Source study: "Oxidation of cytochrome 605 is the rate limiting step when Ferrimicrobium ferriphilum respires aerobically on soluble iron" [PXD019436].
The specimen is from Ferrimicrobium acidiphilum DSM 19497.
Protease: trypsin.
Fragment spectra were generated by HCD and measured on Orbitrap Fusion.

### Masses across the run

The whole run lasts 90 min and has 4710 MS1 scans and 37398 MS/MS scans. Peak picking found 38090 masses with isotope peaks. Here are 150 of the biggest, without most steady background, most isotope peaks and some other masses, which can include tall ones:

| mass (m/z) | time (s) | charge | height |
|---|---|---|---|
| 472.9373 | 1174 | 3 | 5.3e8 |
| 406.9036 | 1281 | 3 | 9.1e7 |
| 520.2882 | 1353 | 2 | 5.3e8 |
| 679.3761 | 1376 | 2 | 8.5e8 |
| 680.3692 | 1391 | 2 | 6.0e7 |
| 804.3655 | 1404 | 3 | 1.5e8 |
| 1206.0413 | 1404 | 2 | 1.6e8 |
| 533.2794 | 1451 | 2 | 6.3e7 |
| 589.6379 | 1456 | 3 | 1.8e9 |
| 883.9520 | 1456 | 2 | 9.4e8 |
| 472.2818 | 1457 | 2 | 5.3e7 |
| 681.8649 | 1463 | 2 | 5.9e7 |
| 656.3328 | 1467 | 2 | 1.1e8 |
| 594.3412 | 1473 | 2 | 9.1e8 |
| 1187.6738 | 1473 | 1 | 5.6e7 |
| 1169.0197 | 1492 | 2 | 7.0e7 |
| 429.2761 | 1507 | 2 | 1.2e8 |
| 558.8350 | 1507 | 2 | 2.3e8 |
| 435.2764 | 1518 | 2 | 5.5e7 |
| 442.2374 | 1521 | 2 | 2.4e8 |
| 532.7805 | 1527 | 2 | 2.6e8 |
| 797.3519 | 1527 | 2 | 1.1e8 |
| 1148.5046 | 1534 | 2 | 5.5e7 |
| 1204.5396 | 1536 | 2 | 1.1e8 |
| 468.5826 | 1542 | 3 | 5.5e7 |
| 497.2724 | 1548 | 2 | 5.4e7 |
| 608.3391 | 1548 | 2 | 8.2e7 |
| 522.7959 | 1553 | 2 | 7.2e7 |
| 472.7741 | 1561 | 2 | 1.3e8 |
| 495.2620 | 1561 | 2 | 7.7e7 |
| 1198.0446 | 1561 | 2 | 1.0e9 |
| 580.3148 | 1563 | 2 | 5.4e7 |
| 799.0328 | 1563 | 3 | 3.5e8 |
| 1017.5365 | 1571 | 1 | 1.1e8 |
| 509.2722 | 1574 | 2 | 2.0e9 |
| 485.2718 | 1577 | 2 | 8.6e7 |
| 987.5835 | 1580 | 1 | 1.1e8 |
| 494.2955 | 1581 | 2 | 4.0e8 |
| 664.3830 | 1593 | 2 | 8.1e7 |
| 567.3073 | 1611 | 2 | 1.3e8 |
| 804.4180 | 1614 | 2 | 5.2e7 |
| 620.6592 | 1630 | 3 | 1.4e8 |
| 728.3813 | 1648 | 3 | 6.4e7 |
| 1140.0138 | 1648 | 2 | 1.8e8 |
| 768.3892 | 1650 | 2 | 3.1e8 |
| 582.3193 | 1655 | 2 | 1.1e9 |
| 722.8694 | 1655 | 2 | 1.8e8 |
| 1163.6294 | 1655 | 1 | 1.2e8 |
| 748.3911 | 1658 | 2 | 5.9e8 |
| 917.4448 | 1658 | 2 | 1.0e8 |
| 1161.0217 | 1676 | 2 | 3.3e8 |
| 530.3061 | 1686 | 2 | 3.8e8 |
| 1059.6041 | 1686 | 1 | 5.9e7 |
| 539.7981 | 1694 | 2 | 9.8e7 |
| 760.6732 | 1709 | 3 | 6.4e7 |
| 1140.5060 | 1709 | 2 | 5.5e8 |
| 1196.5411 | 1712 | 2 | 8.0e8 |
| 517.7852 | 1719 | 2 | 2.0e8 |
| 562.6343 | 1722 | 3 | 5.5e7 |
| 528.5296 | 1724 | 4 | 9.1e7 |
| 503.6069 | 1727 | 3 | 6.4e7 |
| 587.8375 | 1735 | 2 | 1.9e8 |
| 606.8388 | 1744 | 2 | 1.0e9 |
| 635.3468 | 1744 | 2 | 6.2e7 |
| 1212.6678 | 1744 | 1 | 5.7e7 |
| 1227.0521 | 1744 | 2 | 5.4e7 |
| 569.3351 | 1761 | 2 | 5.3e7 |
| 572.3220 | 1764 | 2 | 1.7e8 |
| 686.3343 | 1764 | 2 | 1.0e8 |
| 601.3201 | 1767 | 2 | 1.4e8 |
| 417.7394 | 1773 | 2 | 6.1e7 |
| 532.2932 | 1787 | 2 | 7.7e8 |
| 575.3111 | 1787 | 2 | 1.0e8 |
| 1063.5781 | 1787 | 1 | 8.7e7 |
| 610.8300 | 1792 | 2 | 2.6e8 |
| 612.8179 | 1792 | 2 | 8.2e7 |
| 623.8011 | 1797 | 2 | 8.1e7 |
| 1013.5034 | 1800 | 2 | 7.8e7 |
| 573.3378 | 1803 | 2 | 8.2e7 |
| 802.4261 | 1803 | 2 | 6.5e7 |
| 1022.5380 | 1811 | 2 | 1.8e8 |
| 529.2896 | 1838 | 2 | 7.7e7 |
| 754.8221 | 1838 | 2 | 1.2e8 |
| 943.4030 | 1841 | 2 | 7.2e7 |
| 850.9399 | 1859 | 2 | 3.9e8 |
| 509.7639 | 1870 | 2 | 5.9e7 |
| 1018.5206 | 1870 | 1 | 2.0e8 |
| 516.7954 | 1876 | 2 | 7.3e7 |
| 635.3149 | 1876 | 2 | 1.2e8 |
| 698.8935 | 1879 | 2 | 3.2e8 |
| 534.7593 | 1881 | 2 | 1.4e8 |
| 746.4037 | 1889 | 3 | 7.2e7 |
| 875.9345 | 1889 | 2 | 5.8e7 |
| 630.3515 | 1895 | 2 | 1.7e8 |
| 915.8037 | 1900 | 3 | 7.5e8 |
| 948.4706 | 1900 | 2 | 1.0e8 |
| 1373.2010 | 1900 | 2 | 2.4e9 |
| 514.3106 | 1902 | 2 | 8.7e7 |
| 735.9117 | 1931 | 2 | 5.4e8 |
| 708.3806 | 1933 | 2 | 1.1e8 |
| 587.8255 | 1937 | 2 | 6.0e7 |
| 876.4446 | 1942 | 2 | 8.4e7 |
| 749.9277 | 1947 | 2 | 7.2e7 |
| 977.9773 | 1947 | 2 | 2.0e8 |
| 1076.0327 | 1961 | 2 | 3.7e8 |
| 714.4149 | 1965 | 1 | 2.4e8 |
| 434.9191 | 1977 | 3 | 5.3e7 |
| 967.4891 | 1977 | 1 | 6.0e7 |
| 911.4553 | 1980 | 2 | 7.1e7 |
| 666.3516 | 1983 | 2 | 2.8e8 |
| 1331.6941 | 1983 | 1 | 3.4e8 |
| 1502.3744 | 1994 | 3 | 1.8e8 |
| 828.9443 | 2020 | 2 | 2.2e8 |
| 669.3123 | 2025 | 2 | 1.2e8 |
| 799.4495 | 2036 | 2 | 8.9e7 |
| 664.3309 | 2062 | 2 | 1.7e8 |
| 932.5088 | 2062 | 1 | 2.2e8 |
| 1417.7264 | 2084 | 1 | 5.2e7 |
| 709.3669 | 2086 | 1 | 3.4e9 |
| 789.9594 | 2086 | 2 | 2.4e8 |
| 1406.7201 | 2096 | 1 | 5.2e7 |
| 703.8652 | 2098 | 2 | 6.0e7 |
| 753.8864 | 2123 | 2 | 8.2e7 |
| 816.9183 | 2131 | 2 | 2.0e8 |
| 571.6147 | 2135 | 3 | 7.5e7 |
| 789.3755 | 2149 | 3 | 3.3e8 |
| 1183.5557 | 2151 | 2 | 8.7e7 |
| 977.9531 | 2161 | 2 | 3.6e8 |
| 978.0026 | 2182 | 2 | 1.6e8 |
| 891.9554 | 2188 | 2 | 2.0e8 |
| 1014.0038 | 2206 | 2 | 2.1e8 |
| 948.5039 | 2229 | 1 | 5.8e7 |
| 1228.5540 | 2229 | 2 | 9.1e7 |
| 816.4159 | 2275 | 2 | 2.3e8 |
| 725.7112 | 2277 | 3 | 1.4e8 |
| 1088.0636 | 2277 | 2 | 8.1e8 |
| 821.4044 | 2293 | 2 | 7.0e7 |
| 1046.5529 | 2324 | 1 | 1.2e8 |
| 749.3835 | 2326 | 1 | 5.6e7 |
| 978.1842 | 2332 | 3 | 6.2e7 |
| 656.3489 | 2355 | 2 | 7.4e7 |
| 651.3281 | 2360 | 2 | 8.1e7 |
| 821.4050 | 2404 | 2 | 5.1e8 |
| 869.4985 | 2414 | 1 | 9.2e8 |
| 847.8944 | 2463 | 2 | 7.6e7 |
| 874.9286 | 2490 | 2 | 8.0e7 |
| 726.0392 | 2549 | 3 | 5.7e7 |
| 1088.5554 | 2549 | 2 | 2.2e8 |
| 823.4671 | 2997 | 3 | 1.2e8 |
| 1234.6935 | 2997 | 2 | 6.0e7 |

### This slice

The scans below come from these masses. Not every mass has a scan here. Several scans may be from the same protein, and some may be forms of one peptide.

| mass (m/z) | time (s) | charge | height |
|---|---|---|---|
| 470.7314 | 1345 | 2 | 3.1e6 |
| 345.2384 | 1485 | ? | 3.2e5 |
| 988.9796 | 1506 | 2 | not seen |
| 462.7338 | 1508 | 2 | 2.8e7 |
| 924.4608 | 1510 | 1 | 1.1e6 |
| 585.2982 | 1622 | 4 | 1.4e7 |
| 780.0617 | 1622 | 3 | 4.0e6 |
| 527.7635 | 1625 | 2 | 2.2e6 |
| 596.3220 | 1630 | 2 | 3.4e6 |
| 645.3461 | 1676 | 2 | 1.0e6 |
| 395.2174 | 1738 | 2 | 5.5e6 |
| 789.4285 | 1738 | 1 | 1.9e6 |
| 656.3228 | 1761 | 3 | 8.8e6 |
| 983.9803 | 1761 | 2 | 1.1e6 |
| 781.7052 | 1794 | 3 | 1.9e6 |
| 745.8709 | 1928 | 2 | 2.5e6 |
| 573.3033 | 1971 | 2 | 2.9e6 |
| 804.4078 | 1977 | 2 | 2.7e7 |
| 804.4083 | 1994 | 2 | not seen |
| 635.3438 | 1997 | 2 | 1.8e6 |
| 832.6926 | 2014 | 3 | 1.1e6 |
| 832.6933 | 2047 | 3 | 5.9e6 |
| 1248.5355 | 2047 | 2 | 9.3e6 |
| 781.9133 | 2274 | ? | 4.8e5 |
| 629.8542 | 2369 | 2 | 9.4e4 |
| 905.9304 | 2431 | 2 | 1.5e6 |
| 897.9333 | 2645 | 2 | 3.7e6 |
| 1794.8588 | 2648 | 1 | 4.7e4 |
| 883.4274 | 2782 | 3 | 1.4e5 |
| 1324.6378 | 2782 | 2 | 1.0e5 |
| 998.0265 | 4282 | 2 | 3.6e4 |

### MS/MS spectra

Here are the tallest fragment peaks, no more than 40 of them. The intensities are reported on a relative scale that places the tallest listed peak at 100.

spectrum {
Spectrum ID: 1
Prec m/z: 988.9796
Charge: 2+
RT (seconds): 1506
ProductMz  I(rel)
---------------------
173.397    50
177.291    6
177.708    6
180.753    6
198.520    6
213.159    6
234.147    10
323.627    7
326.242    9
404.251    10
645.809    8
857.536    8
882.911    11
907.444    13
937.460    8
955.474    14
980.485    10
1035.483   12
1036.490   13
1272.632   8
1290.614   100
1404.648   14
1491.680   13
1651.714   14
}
First choice: VLIC(+57.02)SNPGTGASQC(+57.02)GAGISK, probability 0.90
Protein: Bacterial extracellular solute-binding protein (FEAC_02050, A0A0D8FX36)
Annotation:
- 213.159: b2
- 234.147: y2
- 326.242: b3
- 404.251: y4
- 645.809: y14++
- 882.911: y18++
- 907.444: y9
- 980.485: prec-NH3++
- 1035.483: y11
- 1036.490: y11 isotope
- 1290.614: y14
- 1404.648: y15
- 1491.680: y16
- 1651.714: y17

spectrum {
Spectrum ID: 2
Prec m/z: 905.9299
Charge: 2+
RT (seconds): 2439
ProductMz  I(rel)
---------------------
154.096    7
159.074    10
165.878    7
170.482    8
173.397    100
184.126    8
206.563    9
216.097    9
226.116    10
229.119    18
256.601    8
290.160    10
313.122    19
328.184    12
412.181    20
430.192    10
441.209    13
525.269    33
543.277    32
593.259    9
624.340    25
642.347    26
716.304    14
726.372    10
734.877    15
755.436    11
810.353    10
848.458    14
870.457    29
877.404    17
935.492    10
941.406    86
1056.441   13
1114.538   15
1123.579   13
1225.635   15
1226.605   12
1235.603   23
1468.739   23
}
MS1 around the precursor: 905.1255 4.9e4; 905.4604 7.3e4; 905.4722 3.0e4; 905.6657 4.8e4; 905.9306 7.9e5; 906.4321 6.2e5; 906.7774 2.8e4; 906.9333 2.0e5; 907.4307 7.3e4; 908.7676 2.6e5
First choice: SAGVDLVLDPQSQSTM(+15.99)F, probability 0.99
Protein: Bacterial extracellular solute-binding protein (FEAC_02050, A0A0D8FX36)
Annotation:
- 159.074: b2
- 216.097: b3
- 229.119: int. DL
- 313.122: y2
- 328.184: int. VDL
- 412.181: b5-H2O
- 430.192: b5
- 441.209: int. PQSQ
- 525.269: b6-H2O
- 543.277: b6
- 624.340: b7-H2O
- 642.347: b7
- 716.304: y6
- 755.436: b8
- 870.457: b9
- 877.404: y8-CH4SO
- 941.406: y8
- 1056.441: y9

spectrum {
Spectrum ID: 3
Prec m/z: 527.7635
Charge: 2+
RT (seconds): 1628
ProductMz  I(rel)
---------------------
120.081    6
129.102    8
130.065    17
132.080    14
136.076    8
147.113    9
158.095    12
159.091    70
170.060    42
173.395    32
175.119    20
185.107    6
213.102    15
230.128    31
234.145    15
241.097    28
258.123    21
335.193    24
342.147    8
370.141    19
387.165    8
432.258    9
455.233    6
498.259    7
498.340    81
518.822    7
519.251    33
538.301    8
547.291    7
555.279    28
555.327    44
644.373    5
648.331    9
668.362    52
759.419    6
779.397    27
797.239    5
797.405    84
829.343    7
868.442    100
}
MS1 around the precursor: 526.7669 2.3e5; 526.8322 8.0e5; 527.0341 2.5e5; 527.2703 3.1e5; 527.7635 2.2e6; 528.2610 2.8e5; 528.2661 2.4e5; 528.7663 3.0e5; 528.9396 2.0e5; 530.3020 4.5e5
First choice: WAELGYTSK, probability 0.99
Protein: Bacterial extracellular solute-binding protein (FEAC_02050, A0A0D8FX36)
Annotation:
- 129.102: y1-H2O
- 136.076: immonium Y
- 147.113: y1
- 159.091: immonium W
- 230.128: a2
- 234.145: y2
- 258.123: b2
- 335.193: y3
- 387.165: b3
- 498.259: y4
- 519.251: prec-NH3++
- 555.279: y5
- 668.362: y6
- 779.397: y7-H2O
- 797.405: y7
- 868.442: y8

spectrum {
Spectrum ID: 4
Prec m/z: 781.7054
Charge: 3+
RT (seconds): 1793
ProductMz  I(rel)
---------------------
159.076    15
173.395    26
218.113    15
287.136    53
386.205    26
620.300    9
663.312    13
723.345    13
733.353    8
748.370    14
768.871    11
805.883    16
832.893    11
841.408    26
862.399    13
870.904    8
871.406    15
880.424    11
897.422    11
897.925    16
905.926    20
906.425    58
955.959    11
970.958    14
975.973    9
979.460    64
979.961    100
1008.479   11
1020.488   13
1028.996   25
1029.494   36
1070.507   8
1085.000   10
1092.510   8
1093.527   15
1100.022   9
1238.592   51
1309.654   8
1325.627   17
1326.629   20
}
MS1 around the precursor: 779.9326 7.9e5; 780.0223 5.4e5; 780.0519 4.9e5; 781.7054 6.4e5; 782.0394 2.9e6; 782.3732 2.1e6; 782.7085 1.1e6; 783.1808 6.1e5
First choice: SAQVFEADGLSPAGHYHSLSAAQ, probability 0.99
Protein: Endolytic murein transglycosylase (mltG, A0A0D8FXI7)
Annotation:
- 159.076: b2
- 218.113: y2
- 287.136: b3
- 386.205: b4
- 663.312: y13++
- 733.353: b7
- 748.370: y15++
- 805.883: y16++
- 832.893: y17-NH3++
- 841.408: y17++
- 897.422: y18-NH3++
- 897.925: y18-NH3++ isotope
- 905.926: y18++
- 979.460: y19++
- 979.961: y19++ isotope
- 1020.488: y20-NH3++
- 1028.996: y20++
- 1029.494: y20++ isotope
- 1070.507: y10
- 1238.592: y12
- 1325.627: y13
- 1326.629: y13 isotope

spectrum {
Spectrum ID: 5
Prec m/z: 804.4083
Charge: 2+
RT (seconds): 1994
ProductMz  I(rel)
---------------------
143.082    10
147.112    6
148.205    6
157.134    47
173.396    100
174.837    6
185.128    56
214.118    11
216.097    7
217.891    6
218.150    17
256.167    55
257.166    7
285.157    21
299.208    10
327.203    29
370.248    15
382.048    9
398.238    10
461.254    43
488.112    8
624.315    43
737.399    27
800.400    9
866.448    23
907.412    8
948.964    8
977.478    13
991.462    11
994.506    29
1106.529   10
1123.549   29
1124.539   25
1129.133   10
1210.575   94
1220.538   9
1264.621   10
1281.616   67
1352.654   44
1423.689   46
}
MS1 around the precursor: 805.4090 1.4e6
First choice: AIAAASEQELYGWAK, probability 0.99
Protein: Pyridoxal 5'-phosphate synthase subunit PdxS (pdxS, A0A0D8FYU8)
Annotation:
- 143.082: int. AA
- 147.112: y1
- 157.134: a2
- 185.128: b2
- 214.118: int. AAA
- 218.150: y2
- 256.167: b3
- 299.208: a4
- 327.203: b4
- 370.248: a5
- 398.238: b5
- 461.254: y4
- 624.315: y5
- 737.399: y6
- 866.448: y7
- 977.478: y8-NH3
- 994.506: y8
- 1106.529: y9-NH3
- 1123.549: y9
- 1210.575: y10
- 1281.616: y11
- 1352.654: y12
- 1423.689: y13

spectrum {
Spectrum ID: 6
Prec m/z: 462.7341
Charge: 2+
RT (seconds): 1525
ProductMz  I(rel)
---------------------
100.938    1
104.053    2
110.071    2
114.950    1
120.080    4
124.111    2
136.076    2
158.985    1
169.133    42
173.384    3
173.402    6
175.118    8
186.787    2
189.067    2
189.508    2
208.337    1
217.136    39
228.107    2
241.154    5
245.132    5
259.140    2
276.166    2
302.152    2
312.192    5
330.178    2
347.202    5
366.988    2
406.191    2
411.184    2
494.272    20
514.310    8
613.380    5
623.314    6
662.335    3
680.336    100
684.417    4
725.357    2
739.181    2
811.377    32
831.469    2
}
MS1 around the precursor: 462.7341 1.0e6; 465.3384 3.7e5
First choice: LMGEFATR, probability 0.99
Protein: Carbon monoxide dehydrogenase subunit G (CoxG) (FEAC_06330, A0A0D8FX17)
Annotation:
- 104.053: immonium M
- 120.080: immonium F
- 175.118: y1
- 189.067: int. MG
- 217.136: a2
- 245.132: b2
- 259.140: y2-NH3
- 276.166: y2
- 302.152: b3
- 330.178: y3-NH3
- 347.202: y3
- 406.191: y7++
- 494.272: y4
- 623.314: y5
- 680.336: y6
- 811.377: y7

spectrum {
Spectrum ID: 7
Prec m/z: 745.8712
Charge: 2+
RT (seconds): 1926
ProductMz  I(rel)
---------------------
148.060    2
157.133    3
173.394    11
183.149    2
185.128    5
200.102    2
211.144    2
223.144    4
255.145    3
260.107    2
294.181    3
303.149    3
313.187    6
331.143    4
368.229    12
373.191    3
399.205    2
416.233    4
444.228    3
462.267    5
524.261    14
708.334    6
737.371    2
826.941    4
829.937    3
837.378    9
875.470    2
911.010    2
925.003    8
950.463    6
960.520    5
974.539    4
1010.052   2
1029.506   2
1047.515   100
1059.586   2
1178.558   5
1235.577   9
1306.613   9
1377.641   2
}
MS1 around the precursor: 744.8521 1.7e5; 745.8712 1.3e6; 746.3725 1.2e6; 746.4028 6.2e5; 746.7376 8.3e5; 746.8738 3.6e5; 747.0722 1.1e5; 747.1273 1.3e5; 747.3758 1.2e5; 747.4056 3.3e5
First choice: LAAGMPLQ(+0.98)MDSTVR, probability 0.99
Protein: Endolytic murein transglycosylase (mltG, A0A0D8FXI7)
Annotation:
- 157.133: a2
- 183.149: int. PL-CO
- 185.128: b2
- 200.102: int. AAG
- 211.144: int. PL
- 260.107: int. AGM
- 313.187: b4
- 331.143: int. AAGM
- 399.205: int. GMPL
- 416.233: a5
- 444.228: b5
- 462.267: y4
- 524.261: y9++
- 708.334: y6
- 837.378: y7
- 950.463: y8
- 1029.506: y9-H2O
- 1047.515: y9
- 1178.558: y10
- 1235.577: y11
- 1306.613: y12
- 1377.641: y13

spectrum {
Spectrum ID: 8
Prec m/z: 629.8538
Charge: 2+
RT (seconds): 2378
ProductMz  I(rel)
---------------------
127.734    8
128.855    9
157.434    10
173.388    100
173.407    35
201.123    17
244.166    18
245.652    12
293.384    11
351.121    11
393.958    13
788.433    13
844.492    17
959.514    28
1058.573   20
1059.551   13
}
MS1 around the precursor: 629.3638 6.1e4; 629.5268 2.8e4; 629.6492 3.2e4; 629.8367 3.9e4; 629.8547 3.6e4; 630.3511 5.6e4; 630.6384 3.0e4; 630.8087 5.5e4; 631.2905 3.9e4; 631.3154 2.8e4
First choice: VTVDVDLTIAGR, probability 0.90
Protein: Carbon monoxide dehydrogenase subunit G (CoxG) (FEAC_06330, A0A0D8FX17)
Annotation:
- 201.123: b2
- 844.492: y8
- 959.514: y9
- 1058.573: y10

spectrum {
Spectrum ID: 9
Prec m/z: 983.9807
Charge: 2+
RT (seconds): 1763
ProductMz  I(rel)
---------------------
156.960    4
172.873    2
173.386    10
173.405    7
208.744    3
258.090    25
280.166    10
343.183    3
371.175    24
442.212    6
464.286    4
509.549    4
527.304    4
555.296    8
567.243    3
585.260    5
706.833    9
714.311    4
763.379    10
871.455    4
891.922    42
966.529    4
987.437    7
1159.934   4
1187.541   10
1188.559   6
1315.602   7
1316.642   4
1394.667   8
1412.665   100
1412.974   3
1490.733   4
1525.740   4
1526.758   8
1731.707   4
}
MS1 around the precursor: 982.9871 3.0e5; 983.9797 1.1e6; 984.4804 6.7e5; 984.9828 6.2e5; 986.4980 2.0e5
First choice: IAPC(+57.02)LPGASLSSVEGDEHK, probability 0.90
Protein: Carbon monoxide dehydrogenase subunit G (CoxG) (FEAC_06330, A0A0D8FX17)
Annotation:
- 258.090: int. PC(+57.02)
- 371.175: int. PC(+57.02)L
- 442.212: b4
- 527.304: a5
- 555.296: b5
- 567.243: y5-H2O
- 585.260: y5
- 706.833: y14++
- 714.311: y6
- 763.379: y15++
- 891.922: y17++
- 987.437: y9
- 1187.541: y11
- 1315.602: y13
- 1394.667: y14-H2O
- 1412.665: y14
- 1525.740: y15

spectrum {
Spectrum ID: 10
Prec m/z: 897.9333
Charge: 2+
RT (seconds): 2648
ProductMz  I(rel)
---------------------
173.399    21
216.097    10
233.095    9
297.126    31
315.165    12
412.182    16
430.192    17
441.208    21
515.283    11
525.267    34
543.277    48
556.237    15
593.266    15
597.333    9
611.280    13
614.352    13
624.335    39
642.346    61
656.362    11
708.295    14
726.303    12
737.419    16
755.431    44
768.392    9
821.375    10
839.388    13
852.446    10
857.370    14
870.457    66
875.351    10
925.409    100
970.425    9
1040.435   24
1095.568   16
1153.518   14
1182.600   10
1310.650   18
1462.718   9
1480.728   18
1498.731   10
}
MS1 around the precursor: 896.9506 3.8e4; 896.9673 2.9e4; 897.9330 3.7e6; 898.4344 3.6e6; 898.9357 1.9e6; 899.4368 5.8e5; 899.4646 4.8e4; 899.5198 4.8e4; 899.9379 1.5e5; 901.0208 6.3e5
Compared with scan 2, this peptide measures about 15.99 Da lighter. Recurring here: scan 2's b3, b5, b6, b7, b8 and b9. Shifted by that mass: that scan's y2 to 297.126, y8 to 925.409, y9 to 1040.435.
First choice: SAGVDLVLDPQSQSTMF, probability 0.99
Protein: Bacterial extracellular solute-binding protein (FEAC_02050, A0A0D8FX36)
Annotation:
- 216.097: b3
- 233.095: int. TM
- 297.126: y2
- 315.165: b4
- 412.182: b5-H2O
- 430.192: b5
- 441.208: int. PQSQ
- 515.283: a6
- 525.267: b6-H2O
- 543.277: b6
- 614.352: a7
- 624.335: b7-H2O
- 642.346: b7
- 737.419: b8-H2O
- 755.431: b8
- 852.446: b9-H2O
- 870.457: b9
- 925.409: y8
- 1040.435: y9
- 1095.568: b11
- 1153.518: y10
- 1182.600: b12
- 1310.650: b13
- 1498.731: b15

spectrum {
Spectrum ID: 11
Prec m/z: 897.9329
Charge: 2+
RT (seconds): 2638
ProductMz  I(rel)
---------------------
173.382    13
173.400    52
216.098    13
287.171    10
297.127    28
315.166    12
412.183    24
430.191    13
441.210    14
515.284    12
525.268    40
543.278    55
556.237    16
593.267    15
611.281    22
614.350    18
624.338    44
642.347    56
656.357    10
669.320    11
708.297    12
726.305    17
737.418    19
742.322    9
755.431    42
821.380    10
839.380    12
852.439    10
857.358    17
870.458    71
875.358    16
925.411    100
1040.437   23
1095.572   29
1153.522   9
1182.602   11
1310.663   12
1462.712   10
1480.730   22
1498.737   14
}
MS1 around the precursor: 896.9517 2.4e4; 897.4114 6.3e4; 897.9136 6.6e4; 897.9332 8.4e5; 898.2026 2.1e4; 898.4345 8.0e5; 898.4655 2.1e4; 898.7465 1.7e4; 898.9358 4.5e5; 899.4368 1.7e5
Same precursor as scan 10 and at about the same time. The peaks in common include scan 10's b11, b12, b13, b15, y2, y8, y9 and y10.
First choice: SAGVDLVLDPQSQSTMF, probability 0.99
Protein: Bacterial extracellular solute-binding protein (FEAC_02050, A0A0D8FX36)
Annotation:
- 216.098: b3
- 287.171: a4
- 297.127: y2
- 315.166: b4
- 412.183: b5-H2O
- 430.191: b5
- 441.210: int. PQSQ
- 515.284: a6
- 525.268: b6-H2O
- 543.278: b6
- 614.350: a7
- 624.338: b7-H2O
- 642.347: b7
- 737.418: b8-H2O
- 755.431: b8
- 852.439: b9-H2O
- 870.458: b9
- 925.411: y8
- 1040.437: y9
- 1095.572: b11
- 1153.522: y10
- 1182.602: b12
- 1310.663: b13
- 1480.730: b15-H2O
- 1498.737: b15

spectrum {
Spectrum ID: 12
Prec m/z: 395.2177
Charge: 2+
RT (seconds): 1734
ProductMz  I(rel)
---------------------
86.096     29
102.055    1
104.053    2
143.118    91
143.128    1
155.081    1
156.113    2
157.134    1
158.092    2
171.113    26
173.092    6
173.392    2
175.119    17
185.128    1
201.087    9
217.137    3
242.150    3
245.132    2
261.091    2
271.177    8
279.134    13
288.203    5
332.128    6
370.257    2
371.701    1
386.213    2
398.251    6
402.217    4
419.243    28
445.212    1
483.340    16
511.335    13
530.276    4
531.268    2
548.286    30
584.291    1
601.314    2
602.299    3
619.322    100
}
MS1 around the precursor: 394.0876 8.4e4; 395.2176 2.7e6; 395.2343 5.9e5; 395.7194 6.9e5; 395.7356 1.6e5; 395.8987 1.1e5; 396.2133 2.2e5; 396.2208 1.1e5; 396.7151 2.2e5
First choice: GLAEMLR, probability 0.99
Protein: Pyridoxal 5'-phosphate synthase subunit PdxS (pdxS, A0A0D8FYU8)
Annotation:
- 86.096: immonium L/I
- 102.055: immonium E
- 104.053: immonium M
- 143.118: a2
- 157.134: int. LA-CO
- 158.092: y1-NH3
- 171.113: b2
- 173.092: int. AE-CO
- 175.119: y1
- 185.128: int. LA
- 201.087: int. AE
- 217.137: int. ML-CO
- 242.150: b3
- 245.132: int. ML
- 261.091: int. EM
- 271.177: y2-NH3
- 288.203: y2
- 332.128: int. AEM
- 386.213: prec-H2O++
- 402.217: y3-NH3
- 419.243: y3
- 445.212: int. LAEM
- 530.276: y4-H2O
- 548.286: y4
- 601.314: y5-H2O
- 602.299: y5-NH3
- 619.322: y5

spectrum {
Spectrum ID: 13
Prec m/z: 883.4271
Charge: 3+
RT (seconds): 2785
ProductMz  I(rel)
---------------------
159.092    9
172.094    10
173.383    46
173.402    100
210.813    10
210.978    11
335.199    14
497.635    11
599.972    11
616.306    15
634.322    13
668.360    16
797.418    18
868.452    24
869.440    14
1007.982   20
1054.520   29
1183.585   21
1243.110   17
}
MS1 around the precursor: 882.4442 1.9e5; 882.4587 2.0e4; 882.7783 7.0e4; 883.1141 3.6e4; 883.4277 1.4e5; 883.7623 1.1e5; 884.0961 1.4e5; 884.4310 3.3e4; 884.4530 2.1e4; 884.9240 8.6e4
Relative to scan 3, this peptide measures about 1593.75 Da heavier. The peaks in common include scan 3's y3, y6, y7 and y8.
First choice: AGGYTIAPWATDYVQWAELGYTSK, probability 0.90
Protein: Bacterial extracellular solute-binding protein (FEAC_02050, A0A0D8FX36)
Annotation:
- 159.092: y3-H2O++
- 335.199: y3
- 616.306: b7-H2O
- 634.322: b7
- 668.360: y6
- 797.418: y7
- 868.452: y8
- 1007.982: y17++
- 1054.520: y9

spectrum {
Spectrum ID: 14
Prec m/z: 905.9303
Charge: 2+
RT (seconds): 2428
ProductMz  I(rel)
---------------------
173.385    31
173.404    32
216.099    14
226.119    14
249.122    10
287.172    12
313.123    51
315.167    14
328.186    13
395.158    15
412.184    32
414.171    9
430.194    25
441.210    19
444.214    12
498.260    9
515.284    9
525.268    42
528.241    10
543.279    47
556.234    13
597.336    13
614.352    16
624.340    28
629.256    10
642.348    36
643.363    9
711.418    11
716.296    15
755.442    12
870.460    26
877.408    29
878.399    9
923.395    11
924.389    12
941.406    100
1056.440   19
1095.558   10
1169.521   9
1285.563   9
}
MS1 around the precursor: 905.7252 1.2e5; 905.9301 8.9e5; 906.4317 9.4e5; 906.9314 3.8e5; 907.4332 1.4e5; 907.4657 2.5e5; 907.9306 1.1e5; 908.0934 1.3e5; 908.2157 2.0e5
The same precursor as scan 2 and at about the same time. The peaks in common include scan 2's b5, b6, b7, b9, y2, y6, y8 and y9.
First choice: SAGVDLVLDPQSQSTM(+15.99)F, probability 0.99
Protein: Bacterial extracellular solute-binding protein (FEAC_02050, A0A0D8FX36)
Annotation:
- 216.099: b3
- 226.119: int. PQ
- 249.122: y2-CH4SO
- 287.172: a4
- 313.123: y2
- 315.167: b4
- 328.186: int. VDL
- 412.184: b5-H2O
- 414.171: y3
- 430.194: b5
- 441.210: int. PQSQ
- 515.284: a6
- 525.268: b6-H2O
- 528.241: int. PQSQS
- 543.279: b6
- 614.352: a7
- 624.340: b7-H2O
- 629.256: y5
- 642.348: b7
- 716.296: y6
- 870.460: b9
- 877.408: y8-CH4SO
- 923.395: y8-H2O
- 924.389: y8-NH3
- 941.406: y8
- 1056.440: y9
- 1169.521: y10

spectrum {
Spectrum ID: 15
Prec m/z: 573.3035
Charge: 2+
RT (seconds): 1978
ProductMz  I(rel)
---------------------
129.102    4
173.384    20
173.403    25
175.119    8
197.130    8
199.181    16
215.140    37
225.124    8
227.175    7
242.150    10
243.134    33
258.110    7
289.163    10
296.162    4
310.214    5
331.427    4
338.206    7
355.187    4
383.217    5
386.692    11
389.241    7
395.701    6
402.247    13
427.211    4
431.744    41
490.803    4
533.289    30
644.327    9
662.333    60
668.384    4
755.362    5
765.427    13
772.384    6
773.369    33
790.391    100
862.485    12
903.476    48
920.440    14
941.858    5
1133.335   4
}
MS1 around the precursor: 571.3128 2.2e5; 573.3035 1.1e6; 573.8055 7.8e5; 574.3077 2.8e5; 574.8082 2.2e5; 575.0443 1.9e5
First choice: ELIQQ(+0.98)MLNR, probability 0.99
Protein: Endolytic murein transglycosylase (mltG, A0A0D8FXI7)
Annotation:
- 175.119: y1
- 199.181: int. LI-CO
- 215.140: a2
- 225.124: b2-H2O
- 227.175: int. LI
- 242.150: int. IQ
- 243.134: b2
- 258.110: int. QQ(+0.98)
- 289.163: y2
- 338.206: b3-H2O
- 395.701: y6++
- 402.247: y3
- 533.289: y4
- 662.333: y5
- 773.369: y6-NH3
- 790.391: y6
- 903.476: y7

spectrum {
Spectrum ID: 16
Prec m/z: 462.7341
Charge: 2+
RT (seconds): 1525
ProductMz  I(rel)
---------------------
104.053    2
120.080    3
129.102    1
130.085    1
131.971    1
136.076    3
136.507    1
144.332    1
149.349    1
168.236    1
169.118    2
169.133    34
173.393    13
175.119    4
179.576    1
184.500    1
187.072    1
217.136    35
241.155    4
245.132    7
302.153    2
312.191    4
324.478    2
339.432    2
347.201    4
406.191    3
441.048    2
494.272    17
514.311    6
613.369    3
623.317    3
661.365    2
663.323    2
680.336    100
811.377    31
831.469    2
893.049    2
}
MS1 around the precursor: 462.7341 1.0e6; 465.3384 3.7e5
Same precursor as scan 6 and at about the same time. Shared peaks include that scan's b3, y1, y3, y4, y5, y6, y7 and y7++.
First choice: LMGEFATR, probability 0.99
Protein: Carbon monoxide dehydrogenase subunit G (CoxG) (FEAC_06330, A0A0D8FX17)
Annotation:
- 104.053: immonium M
- 120.080: immonium F
- 175.119: y1
- 187.072: int. GE
- 217.136: a2
- 245.132: b2
- 302.153: b3
- 347.201: y3
- 406.191: y7++
- 494.272: y4
- 623.317: y5
- 680.336: y6
- 811.377: y7

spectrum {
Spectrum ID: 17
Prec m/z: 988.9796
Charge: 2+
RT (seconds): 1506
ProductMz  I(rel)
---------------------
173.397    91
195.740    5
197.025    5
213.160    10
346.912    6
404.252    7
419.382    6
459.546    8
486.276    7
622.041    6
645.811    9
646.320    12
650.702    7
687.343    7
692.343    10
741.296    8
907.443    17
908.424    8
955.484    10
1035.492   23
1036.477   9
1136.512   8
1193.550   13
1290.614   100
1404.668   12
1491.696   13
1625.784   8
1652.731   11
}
The same precursor as scan 1 and at about the same time. Shared peaks include that scan's b2, y4, y9, y11, y14, y14++, y15 and y16.
First choice: VLIC(+57.02)SNPGTGASQC(+57.02)GAGISK, probability 0.90
Protein: Bacterial extracellular solute-binding protein (FEAC_02050, A0A0D8FX36)
Annotation:
- 213.160: b2
- 404.252: y4
- 486.276: b4
- 645.811: y14++
- 687.343: b6
- 692.343: y7
- 907.443: y9
- 1035.492: y11
- 1193.550: y13
- 1290.614: y14
- 1404.668: y15
- 1491.696: y16

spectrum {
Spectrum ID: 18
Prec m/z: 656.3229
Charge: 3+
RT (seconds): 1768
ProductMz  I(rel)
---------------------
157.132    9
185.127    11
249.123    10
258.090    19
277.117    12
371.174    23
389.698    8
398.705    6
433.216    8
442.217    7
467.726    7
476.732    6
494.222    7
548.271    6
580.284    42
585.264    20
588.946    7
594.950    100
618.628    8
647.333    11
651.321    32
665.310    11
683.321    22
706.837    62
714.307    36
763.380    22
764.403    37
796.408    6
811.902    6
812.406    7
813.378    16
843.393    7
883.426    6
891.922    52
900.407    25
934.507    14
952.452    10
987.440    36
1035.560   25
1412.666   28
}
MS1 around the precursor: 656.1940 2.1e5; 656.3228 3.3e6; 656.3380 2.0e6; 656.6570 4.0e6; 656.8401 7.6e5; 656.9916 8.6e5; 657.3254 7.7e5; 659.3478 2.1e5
The same neutral mass as scan 9, at another charge and at about the same time. Shared peaks include scan 9's b4, y5, y6, y9, y14, y14++, y15++ and y17++.
First choice: IAPC(+57.02)LPGASLSSVEGDEHK, probability 0.99
Protein: Carbon monoxide dehydrogenase subunit G (CoxG) (FEAC_06330, A0A0D8FX17)
Annotation:
- 157.132: a2
- 185.127: b2
- 258.090: int. PC(+57.02)
- 371.174: int. PC(+57.02)L
- 442.217: b4
- 494.222: y9++
- 585.264: y5
- 594.950: y17+++
- 618.628: y18+++
- 706.837: y14++
- 714.307: y6
- 763.380: y15++
- 813.378: y7
- 843.393: y16++
- 891.922: y17++
- 900.407: y8
- 987.440: y9
- 1412.666: y14

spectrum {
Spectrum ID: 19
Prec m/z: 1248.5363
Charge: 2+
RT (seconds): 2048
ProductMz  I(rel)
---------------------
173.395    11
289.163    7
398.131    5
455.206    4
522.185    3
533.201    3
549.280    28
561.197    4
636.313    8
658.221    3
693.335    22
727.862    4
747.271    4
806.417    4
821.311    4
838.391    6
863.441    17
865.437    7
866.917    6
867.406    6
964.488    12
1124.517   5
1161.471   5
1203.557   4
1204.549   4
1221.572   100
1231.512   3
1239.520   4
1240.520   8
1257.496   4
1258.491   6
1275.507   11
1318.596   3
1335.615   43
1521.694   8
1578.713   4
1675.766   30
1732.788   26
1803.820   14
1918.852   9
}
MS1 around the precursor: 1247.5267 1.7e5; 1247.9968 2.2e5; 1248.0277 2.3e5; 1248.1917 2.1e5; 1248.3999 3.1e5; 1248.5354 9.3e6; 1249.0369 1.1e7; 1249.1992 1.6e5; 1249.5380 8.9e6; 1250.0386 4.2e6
First choice: GNN(+0.98)GAYDAGPGWNPC(+57.02)TGLGSPYGGR, probability 0.80; or GN(+0.98)NGAYDAGPGWNPC(+57.02)TGLGSPYGGR, probability 0.15
The peaks do not settle the modification site.
Protein: Pseudomonalisin (pcp4, A0A0D8FTV2)
Annotation under the best match:
- 289.163: y3
- 398.131: b5-NH3
- 455.206: int. PGWN
- 549.280: y5
- 561.197: b6-NH3
- 636.313: y6
- 693.335: y7
- 806.417: y8
- 821.311: b9
- 838.391: y16++
- 863.441: y9
- 964.488: y10
- 1124.517: y11
- 1161.471: b12
- 1203.557: y12-H2O
- 1204.549: y12-NH3
- 1221.572: y12
- 1239.520: prec-H2O++
- 1257.496: b13-H2O
- 1258.491: b13-NH3
- 1275.507: b13
- 1318.596: y13-NH3
- 1335.615: y13
- 1521.694: y14
- 1578.713: y15
- 1675.766: y16
- 1732.788: y17
- 1803.820: y18
- 1918.852: y19

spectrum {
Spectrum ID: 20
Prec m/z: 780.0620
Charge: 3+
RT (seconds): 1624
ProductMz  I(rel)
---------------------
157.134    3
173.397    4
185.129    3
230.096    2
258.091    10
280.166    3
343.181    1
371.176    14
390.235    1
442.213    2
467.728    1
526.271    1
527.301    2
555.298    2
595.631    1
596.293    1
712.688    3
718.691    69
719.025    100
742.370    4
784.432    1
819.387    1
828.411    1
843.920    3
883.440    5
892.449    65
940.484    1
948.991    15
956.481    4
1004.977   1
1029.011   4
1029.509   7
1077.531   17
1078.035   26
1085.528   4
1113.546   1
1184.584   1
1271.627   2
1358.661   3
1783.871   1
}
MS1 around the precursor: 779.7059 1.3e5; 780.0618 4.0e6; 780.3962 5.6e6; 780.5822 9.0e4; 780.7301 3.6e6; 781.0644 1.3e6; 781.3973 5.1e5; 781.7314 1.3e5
Relative to scan 18, this peptide measures about 371.22 Da heavier. The peaks in common include that scan's b2 and b4. Shifted by that mass: that scan's y5 to 956.481 (y9 here), y6 to 1085.528 (y10 here), y7 to 1184.584 (y11 here), y8 to 1271.627 (y12 here), y9 to 1358.661 (y13 here).
First choice: IAPC(+57.02)LPGASLSSVEGDEHKGSVK, probability 0.99
Protein: Carbon monoxide dehydrogenase subunit G (CoxG) (FEAC_06330, A0A0D8FX17)
Annotation:
- 157.134: a2
- 185.129: b2
- 371.176: int. PC(+57.02)L
- 390.235: y4
- 442.213: b4
- 527.301: a5
- 555.298: b5
- 718.691: y21+++
- 719.025: y21+++ isotope
- 742.370: y22+++
- 784.432: y7
- 843.920: y17++
- 883.440: y18-H2O++
- 892.449: y18++
- 940.484: y19-NH3++
- 948.991: y19++
- 956.481: y9
- 1029.011: y20++
- 1029.509: y20++ isotope
- 1077.531: y21++
- 1078.035: y21++ isotope
- 1085.528: y10
- 1184.584: y11
- 1271.627: y12
- 1358.661: y13
- 1783.871: y18

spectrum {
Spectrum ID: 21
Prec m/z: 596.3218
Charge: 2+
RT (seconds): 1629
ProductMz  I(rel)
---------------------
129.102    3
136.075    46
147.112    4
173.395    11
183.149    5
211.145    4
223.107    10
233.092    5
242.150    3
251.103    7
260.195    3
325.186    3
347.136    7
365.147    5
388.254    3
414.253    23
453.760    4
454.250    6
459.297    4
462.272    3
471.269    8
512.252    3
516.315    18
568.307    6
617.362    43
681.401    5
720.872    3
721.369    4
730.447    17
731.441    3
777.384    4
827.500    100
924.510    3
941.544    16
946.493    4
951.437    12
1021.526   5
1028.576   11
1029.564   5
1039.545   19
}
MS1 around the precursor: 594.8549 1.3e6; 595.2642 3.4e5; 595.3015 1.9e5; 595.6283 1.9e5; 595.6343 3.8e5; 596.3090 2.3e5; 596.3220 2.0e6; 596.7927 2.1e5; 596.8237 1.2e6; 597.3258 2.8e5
First choice: YSNPITGAQLK, probability 0.99
Protein: Endolytic murein transglycosylase (mltG, A0A0D8FXI7)
Annotation:
- 129.102: y1-H2O
- 136.075: immonium Y
- 147.112: y1
- 183.149: int. PI-CO
- 211.145: int. PI
- 223.107: a2
- 233.092: b2-H2O
- 242.150: int. QL
- 251.103: b2
- 260.195: y2
- 325.186: int. NPI
- 347.136: b3-H2O
- 365.147: b3
- 388.254: y3
- 414.253: y8++
- 459.297: y4
- 462.272: y9-H2O++
- 516.315: y5
- 568.307: int. PITGAQ
- 617.362: y6
- 730.447: y7
- 827.500: y8
- 924.510: y9-NH3
- 941.544: y9
- 1028.576: y10

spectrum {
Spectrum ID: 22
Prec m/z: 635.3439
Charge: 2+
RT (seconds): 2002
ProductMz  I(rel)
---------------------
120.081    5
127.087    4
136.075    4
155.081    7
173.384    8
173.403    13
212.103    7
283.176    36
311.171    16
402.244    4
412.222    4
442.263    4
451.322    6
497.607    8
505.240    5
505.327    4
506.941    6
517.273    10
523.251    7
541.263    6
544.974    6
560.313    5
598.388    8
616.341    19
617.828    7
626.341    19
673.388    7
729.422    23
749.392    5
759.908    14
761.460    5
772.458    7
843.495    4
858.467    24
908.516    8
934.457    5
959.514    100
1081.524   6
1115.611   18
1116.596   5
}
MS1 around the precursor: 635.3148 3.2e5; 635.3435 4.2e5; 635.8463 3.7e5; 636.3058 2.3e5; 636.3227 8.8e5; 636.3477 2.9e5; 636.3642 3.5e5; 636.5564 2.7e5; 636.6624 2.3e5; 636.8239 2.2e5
First choice: GPGVTELVDNLR, probability 0.99
Protein: Uncharacterized protein (FEAC_20380, A0A0D8FSQ8)
Annotation:
- 127.087: a2
- 155.081: b2
- 212.103: b3
- 283.176: a4
- 311.171: b4
- 402.244: y3
- 412.222: b5
- 517.273: y4
- 523.251: b6-H2O
- 541.263: b6
- 616.341: y5
- 626.341: prec-H2O++
- 729.422: y6
- 858.467: y7
- 959.514: y8
- 1115.611: y10

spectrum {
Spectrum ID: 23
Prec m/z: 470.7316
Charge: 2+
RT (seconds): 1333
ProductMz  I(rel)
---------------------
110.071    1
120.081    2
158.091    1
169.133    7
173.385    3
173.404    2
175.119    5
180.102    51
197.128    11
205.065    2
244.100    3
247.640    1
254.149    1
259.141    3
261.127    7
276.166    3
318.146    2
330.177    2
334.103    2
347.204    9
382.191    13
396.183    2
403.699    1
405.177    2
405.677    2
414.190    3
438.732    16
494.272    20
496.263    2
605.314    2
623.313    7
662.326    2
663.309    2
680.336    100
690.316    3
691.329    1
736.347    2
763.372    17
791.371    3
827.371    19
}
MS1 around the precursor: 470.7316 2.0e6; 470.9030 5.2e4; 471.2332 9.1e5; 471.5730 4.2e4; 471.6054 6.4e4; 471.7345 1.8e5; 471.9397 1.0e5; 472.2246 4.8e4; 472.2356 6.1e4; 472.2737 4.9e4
Against scan 6, this peptide measures about 16.00 Da heavier. Recurring here: scan 6's y1, y2, y3, y4, y5 and y6. Moved by the same mass, divided by the ion's charge: scan 6's b2 to 261.127, b3 to 318.146, y7 to 827.371, y7++ to 414.190.
First choice: LM(+15.99)GEFATR, probability 0.99
Protein: Carbon monoxide dehydrogenase subunit G (CoxG) (FEAC_06330, A0A0D8FX17)
Annotation:
- 120.081: immonium F
- 158.091: y1-NH3
- 175.119: y1
- 197.128: b2-CH4SO
- 205.065: int. M(+15.99)G
- 247.640: y4++
- 254.149: b3-CH4SO
- 259.141: y2-NH3
- 261.127: b2
- 276.166: y2
- 318.146: b3
- 330.177: y3-NH3
- 347.204: y3
- 382.191: y7-CH4SO++
- 405.177: int. GEFA
- 405.677: y7-NH3++
- 414.190: y7++
- 438.732: prec-CH4SO++
- 494.272: y4
- 623.313: y5
- 662.326: y6-H2O
- 663.309: y6-NH3
- 680.336: y6
- 763.372: y7-CH4SO
- 827.371: y7

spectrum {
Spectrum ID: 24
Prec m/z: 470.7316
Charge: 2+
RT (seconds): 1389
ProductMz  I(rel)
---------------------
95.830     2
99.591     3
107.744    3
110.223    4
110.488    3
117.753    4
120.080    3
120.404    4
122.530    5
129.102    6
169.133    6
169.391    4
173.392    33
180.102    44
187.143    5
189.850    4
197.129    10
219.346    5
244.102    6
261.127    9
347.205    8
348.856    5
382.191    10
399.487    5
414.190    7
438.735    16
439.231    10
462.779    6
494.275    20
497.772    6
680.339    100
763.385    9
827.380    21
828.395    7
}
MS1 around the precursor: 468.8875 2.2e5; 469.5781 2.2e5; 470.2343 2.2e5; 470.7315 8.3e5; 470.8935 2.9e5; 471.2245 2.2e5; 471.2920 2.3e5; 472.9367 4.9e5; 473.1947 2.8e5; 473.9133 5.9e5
The same precursor as scan 23. The peaks in common include that scan's b2, y3, y4, y6, y7 and y7++.
First choice: LM(+15.99)GEFATR, probability 0.99
Protein: Carbon monoxide dehydrogenase subunit G (CoxG) (FEAC_06330, A0A0D8FX17)
Annotation:
- 120.080: immonium F
- 197.129: b2-CH4SO
- 261.127: b2
- 347.205: y3
- 382.191: y7-CH4SO++
- 414.190: y7++
- 438.735: prec-CH4SO++
- 494.275: y4
- 680.339: y6
- 827.380: y7

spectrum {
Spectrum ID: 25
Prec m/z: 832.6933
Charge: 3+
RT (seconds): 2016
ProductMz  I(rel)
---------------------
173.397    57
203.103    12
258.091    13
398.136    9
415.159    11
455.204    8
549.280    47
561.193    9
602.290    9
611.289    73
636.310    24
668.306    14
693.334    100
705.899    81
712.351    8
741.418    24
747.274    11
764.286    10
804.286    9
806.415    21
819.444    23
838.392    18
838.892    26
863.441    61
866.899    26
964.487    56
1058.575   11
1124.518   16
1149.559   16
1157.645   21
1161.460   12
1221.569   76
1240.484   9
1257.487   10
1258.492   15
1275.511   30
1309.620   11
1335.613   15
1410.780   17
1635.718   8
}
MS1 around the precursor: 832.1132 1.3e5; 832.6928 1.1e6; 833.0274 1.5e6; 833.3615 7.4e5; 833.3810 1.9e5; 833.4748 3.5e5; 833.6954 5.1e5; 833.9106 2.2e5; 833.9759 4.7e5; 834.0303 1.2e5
First choice: GNN(+0.98)GAYDAGPGWNPC(+57.02)TGLGSPYGGR, probability 0.75; or GN(+0.98)NGAYDAGPGWNPC(+57.02)TGLGSPYGGR, probability 0.20
The peaks do not settle the modification site.
Protein: Pseudomonalisin (pcp4, A0A0D8FTV2)
Annotation under the best match:
- 258.091: int. PC(+57.02)
- 398.136: b5-NH3
- 415.159: b5
- 455.204: int. PGWN
- 549.280: y5
- 561.193: b6-NH3
- 602.290: y12-H2O++
- 611.289: y12++
- 636.310: y6
- 668.306: y13++
- 693.334: y7
- 764.286: b8
- 804.286: b9-NH3
- 806.415: y8
- 838.392: y16++
- 838.892: y16++ isotope
- 863.441: y9
- 866.899: y17++
- 964.487: y10
- 1124.518: y11
- 1161.460: b12
- 1221.569: y12
- 1257.487: b13-H2O
- 1258.492: b13-H2O isotope
- 1275.511: b13
- 1335.613: y13

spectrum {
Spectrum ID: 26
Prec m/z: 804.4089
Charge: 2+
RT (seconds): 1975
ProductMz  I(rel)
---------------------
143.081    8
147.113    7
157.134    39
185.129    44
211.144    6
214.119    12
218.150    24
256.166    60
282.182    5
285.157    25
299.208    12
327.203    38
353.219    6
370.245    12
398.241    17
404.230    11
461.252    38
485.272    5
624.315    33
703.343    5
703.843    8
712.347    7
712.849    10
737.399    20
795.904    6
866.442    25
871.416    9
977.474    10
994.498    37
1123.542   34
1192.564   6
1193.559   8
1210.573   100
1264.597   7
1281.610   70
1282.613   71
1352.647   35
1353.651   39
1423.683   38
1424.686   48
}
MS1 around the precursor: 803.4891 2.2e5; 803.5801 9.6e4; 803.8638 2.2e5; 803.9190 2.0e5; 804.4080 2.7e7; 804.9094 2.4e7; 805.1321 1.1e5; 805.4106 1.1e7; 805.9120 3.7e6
The same precursor as scan 5 and at about the same time. Recurring here: scan 5's y6, y7, y8, y9, y10, y11, y12 and y13.
First choice: AIAAASEQELYGWAK, probability 0.99
Protein: Pyridoxal 5'-phosphate synthase subunit PdxS (pdxS, A0A0D8FYU8)
Annotation:
- 143.081: int. AA
- 147.113: y1
- 157.134: a2
- 185.129: b2
- 214.119: int. AAA
- 218.150: y2
- 256.166: b3
- 299.208: a4
- 327.203: b4
- 370.245: a5
- 398.241: b5
- 404.230: y3
- 461.252: y4
- 485.272: b6
- 624.315: y5
- 703.343: y13-H2O++
- 703.843: y13-H2O++ isotope
- 712.347: y13++
- 712.849: y13++ isotope
- 737.399: y6
- 866.442: y7
- 871.416: b9
- 977.474: y8-NH3
- 994.498: y8
- 1123.542: y9
- 1192.564: y10-H2O
- 1193.559: y10-NH3
- 1210.573: y10
- 1264.597: y11-NH3
- 1281.610: y11
- 1282.613: y11 isotope
- 1352.647: y12
- 1353.651: y12 isotope
- 1423.683: y13
- 1424.686: y13 isotope

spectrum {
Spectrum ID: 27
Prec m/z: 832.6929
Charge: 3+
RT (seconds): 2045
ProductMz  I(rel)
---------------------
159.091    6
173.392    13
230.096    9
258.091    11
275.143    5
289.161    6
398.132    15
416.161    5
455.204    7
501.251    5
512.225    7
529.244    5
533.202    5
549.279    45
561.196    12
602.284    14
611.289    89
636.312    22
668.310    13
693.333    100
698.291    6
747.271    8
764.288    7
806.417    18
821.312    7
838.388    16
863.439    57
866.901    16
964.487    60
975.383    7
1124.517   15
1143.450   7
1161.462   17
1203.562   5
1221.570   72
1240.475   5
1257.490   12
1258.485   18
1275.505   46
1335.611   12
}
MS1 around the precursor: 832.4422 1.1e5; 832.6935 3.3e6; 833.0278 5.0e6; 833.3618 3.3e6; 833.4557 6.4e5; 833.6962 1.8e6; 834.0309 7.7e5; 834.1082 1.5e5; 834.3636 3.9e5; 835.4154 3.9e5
First choice: GNN(+0.98)GAYDAGPGWNPC(+57.02)TGLGSPYGGR, probability 0.75; or GN(+0.98)NGAYDAGPGWNPC(+57.02)TGLGSPYGGR, probability 0.20
The peaks do not settle the modification site.
Protein: Pseudomonalisin (pcp4, A0A0D8FTV2)
Annotation under the best match:
- 159.091: immonium W
- 230.096: int. PC(+57.02)-CO
- 258.091: int. PC(+57.02)
- 275.143: y5++
- 289.161: y3
- 398.132: b5-NH3
- 416.161: int. PC(+57.02)TG
- 455.204: int. PGWN
- 529.244: int. PC(+57.02)TGL
- 549.279: y5
- 561.196: b6-NH3
- 602.284: y12-H2O++
- 611.289: y12++
- 636.312: y6
- 668.310: y13++
- 693.333: y7
- 764.288: b8
- 806.417: y8
- 821.312: b9
- 838.388: y16++
- 863.439: y9
- 866.901: y17++
- 964.487: y10
- 975.383: b11
- 1124.517: y11
- 1143.450: b12-H2O
- 1161.462: b12
- 1203.562: y12-H2O
- 1221.570: y12
- 1257.490: b13-H2O
- 1258.485: b13-NH3
- 1275.505: b13
- 1335.611: y13

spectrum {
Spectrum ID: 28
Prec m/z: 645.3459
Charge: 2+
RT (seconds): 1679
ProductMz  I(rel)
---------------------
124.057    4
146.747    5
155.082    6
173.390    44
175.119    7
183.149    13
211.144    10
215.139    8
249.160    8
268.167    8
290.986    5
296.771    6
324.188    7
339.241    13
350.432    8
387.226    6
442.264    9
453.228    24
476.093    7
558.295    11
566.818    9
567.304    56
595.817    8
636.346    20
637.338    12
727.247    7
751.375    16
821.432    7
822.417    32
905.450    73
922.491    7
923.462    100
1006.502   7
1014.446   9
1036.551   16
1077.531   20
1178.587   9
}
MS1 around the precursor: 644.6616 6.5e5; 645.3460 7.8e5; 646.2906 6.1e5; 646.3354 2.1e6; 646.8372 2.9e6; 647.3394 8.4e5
First choice: VGPITAN(+0.98)YAGVAR, probability 0.95
Protein: Carbon monoxide dehydrogenase subunit G (CoxG) (FEAC_06330, A0A0D8FX17)
Annotation:
- 155.082: int. GP
- 175.119: y1
- 183.149: int. PI-CO
- 211.144: int. PI
- 215.139: int. IT
- 268.167: int. GPI
- 453.228: y9-H2O++
- 558.295: y11-H2O++
- 567.304: y11++
- 595.817: y12++
- 636.346: y6
- 751.375: y7
- 822.417: y8
- 905.450: y9-H2O
- 923.462: y9
- 1036.551: y10

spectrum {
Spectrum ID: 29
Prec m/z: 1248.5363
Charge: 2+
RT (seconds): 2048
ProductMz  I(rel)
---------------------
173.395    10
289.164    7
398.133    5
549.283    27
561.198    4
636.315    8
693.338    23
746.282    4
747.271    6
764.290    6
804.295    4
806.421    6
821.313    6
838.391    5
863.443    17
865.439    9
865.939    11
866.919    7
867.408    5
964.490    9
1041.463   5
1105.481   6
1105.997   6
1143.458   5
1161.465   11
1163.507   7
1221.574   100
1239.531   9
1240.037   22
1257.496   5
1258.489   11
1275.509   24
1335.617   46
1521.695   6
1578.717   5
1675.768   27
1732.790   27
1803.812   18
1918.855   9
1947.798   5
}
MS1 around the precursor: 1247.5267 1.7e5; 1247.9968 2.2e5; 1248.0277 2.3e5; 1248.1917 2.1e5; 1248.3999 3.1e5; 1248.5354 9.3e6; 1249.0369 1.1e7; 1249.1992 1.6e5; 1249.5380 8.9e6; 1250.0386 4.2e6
First choice: GNN(+0.98)GAYDAGPGWNPC(+57.02)TGLGSPYGGR, probability 0.80; or GN(+0.98)NGAYDAGPGWNPC(+57.02)TGLGSPYGGR, probability 0.20
The peaks do not settle the modification site.
Protein: Pseudomonalisin (pcp4, A0A0D8FTV2)
Annotation under the best match:
- 289.164: y3
- 398.133: b5-NH3
- 549.283: y5
- 561.198: b6-NH3
- 636.315: y6
- 693.338: y7
- 746.282: b8-H2O
- 747.271: b8-NH3
- 764.290: b8
- 804.295: b9-NH3
- 806.421: y8
- 821.313: b9
- 838.391: y16++
- 863.443: y9
- 964.490: y10
- 1041.463: y20++
- 1105.481: y22++
- 1143.458: b12-H2O
- 1161.465: b12
- 1221.574: y12
- 1239.531: prec-H2O++
- 1240.037: prec-NH3++
- 1257.496: b13-H2O
- 1258.489: b13-NH3
- 1275.509: b13
- 1335.617: y13
- 1521.695: y14
- 1578.717: y15
- 1675.768: y16
- 1732.790: y17
- 1803.812: y18
- 1918.855: y19
- 1947.798: b20

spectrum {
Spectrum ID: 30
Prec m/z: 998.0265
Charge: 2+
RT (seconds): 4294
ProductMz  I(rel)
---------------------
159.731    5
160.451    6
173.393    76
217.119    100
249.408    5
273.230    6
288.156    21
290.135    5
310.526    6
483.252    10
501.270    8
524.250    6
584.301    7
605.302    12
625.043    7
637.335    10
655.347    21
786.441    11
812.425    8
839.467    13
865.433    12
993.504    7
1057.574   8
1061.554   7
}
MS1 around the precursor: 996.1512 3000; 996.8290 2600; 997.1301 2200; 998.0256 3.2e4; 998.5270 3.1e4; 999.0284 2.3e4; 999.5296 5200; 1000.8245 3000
First choice: no reliable match

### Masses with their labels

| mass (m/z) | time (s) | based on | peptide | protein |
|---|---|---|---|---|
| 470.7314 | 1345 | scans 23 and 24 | LM(+15.99)GEFATR | Carbon monoxide dehydrogenase subunit G (CoxG) (A0A0D8FX17) |
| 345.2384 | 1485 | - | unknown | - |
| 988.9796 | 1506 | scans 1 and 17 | VLIC(+57.02)SNPGTGASQC(+57.02)GAGISK | Bacterial extracellular solute-binding protein (A0A0D8FX36) |
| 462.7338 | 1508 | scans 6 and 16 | LMGEFATR | Carbon monoxide dehydrogenase subunit G (CoxG) (A0A0D8FX17) |
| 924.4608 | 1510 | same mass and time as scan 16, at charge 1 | LMGEFATR | Carbon monoxide dehydrogenase subunit G (CoxG) (A0A0D8FX17) |
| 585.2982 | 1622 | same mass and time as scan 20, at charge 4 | IAPC(+57.02)LPGASLSSVEGDEHKGSVK | Carbon monoxide dehydrogenase subunit G (CoxG) (A0A0D8FX17) |
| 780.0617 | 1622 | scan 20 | IAPC(+57.02)LPGASLSSVEGDEHKGSVK | Carbon monoxide dehydrogenase subunit G (CoxG) (A0A0D8FX17) |
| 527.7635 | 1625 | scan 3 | WAELGYTSK | Bacterial extracellular solute-binding protein (A0A0D8FX36) |
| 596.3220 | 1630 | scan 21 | YSNPITGAQLK | mltG |
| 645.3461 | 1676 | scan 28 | VGPITAN(+0.98)YAGVAR | Carbon monoxide dehydrogenase subunit G (CoxG) (A0A0D8FX17) |
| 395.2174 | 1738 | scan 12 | GLAEMLR | pdxS |
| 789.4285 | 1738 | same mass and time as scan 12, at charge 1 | GLAEMLR | pdxS |
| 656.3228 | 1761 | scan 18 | IAPC(+57.02)LPGASLSSVEGDEHK | Carbon monoxide dehydrogenase subunit G (CoxG) (A0A0D8FX17) |
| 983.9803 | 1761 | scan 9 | IAPC(+57.02)LPGASLSSVEGDEHK | Carbon monoxide dehydrogenase subunit G (CoxG) (A0A0D8FX17) |
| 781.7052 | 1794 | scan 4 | SAQVFEADGLSPAGHYHSLSAAQ | mltG |
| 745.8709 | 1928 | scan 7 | LAAGMPLQ(+0.98)MDSTVR | mltG |
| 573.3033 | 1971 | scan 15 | ELIQQ(+0.98)MLNR | mltG |
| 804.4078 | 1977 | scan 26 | AIAAASEQELYGWAK | pdxS |
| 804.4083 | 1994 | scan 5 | AIAAASEQELYGWAK | pdxS |
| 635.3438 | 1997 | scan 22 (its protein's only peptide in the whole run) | GPGVTELVDNLR | Uncharacterized protein (A0A0D8FSQ8) (rests on one peptide) |
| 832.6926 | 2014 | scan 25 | GNN(+0.98)GAYDAGPGWNPC(+57.02)TGLGSPYGGR (site uncertain) | pcp4 |
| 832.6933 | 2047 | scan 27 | GNN(+0.98)GAYDAGPGWNPC(+57.02)TGLGSPYGGR (site uncertain) | pcp4 |
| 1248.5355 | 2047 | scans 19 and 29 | GNN(+0.98)GAYDAGPGWNPC(+57.02)TGLGSPYGGR (site uncertain) | pcp4 |
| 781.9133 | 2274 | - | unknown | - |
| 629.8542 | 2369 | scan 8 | VTVDVDLTIAGR | Carbon monoxide dehydrogenase subunit G (CoxG) (A0A0D8FX17) |
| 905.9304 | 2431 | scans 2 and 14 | SAGVDLVLDPQSQSTM(+15.99)F | Bacterial extracellular solute-binding protein (A0A0D8FX36) |
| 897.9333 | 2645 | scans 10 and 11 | SAGVDLVLDPQSQSTMF | Bacterial extracellular solute-binding protein (A0A0D8FX36) |
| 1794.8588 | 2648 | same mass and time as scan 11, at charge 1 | SAGVDLVLDPQSQSTMF | Bacterial extracellular solute-binding protein (A0A0D8FX36) |
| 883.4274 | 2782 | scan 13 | AGGYTIAPWATDYVQWAELGYTSK | Bacterial extracellular solute-binding protein (A0A0D8FX36) |
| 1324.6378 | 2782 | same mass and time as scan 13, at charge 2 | AGGYTIAPWATDYVQWAELGYTSK | Bacterial extracellular solute-binding protein (A0A0D8FX36) |
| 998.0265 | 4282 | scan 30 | unknown | - |

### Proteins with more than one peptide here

- Scans 1, 2, 3, 10, 11, 13, 14 and 17: 4 peptides of Bacterial extracellular solute-binding protein (FEAC_02050, A0A0D8FX36). These scans cover residues 317-340, 421-440 and 470-486 of its 605 residues.
- Scans 4, 7, 15 and 21: 4 peptides of Endolytic murein transglycosylase (mltG, A0A0D8FXI7). These scans cover residues 177-208, 237-250 and 256-266 of its 334 residues.
- Scans 5, 12 and 26: 2 peptides of Pyridoxal 5'-phosphate synthase subunit PdxS (pdxS, A0A0D8FYU8). These scans cover residues 14-20 and 175-189 of its 295 residues.
- Scans 6, 8, 9, 16, 18, 20, 23, 24 and 28: 5 peptides of Carbon monoxide dehydrogenase subunit G (CoxG) (FEAC_06330, A0A0D8FX17). These scans cover residues 26-48, 51-63, 106-117 and 133-140 of its 214 residues.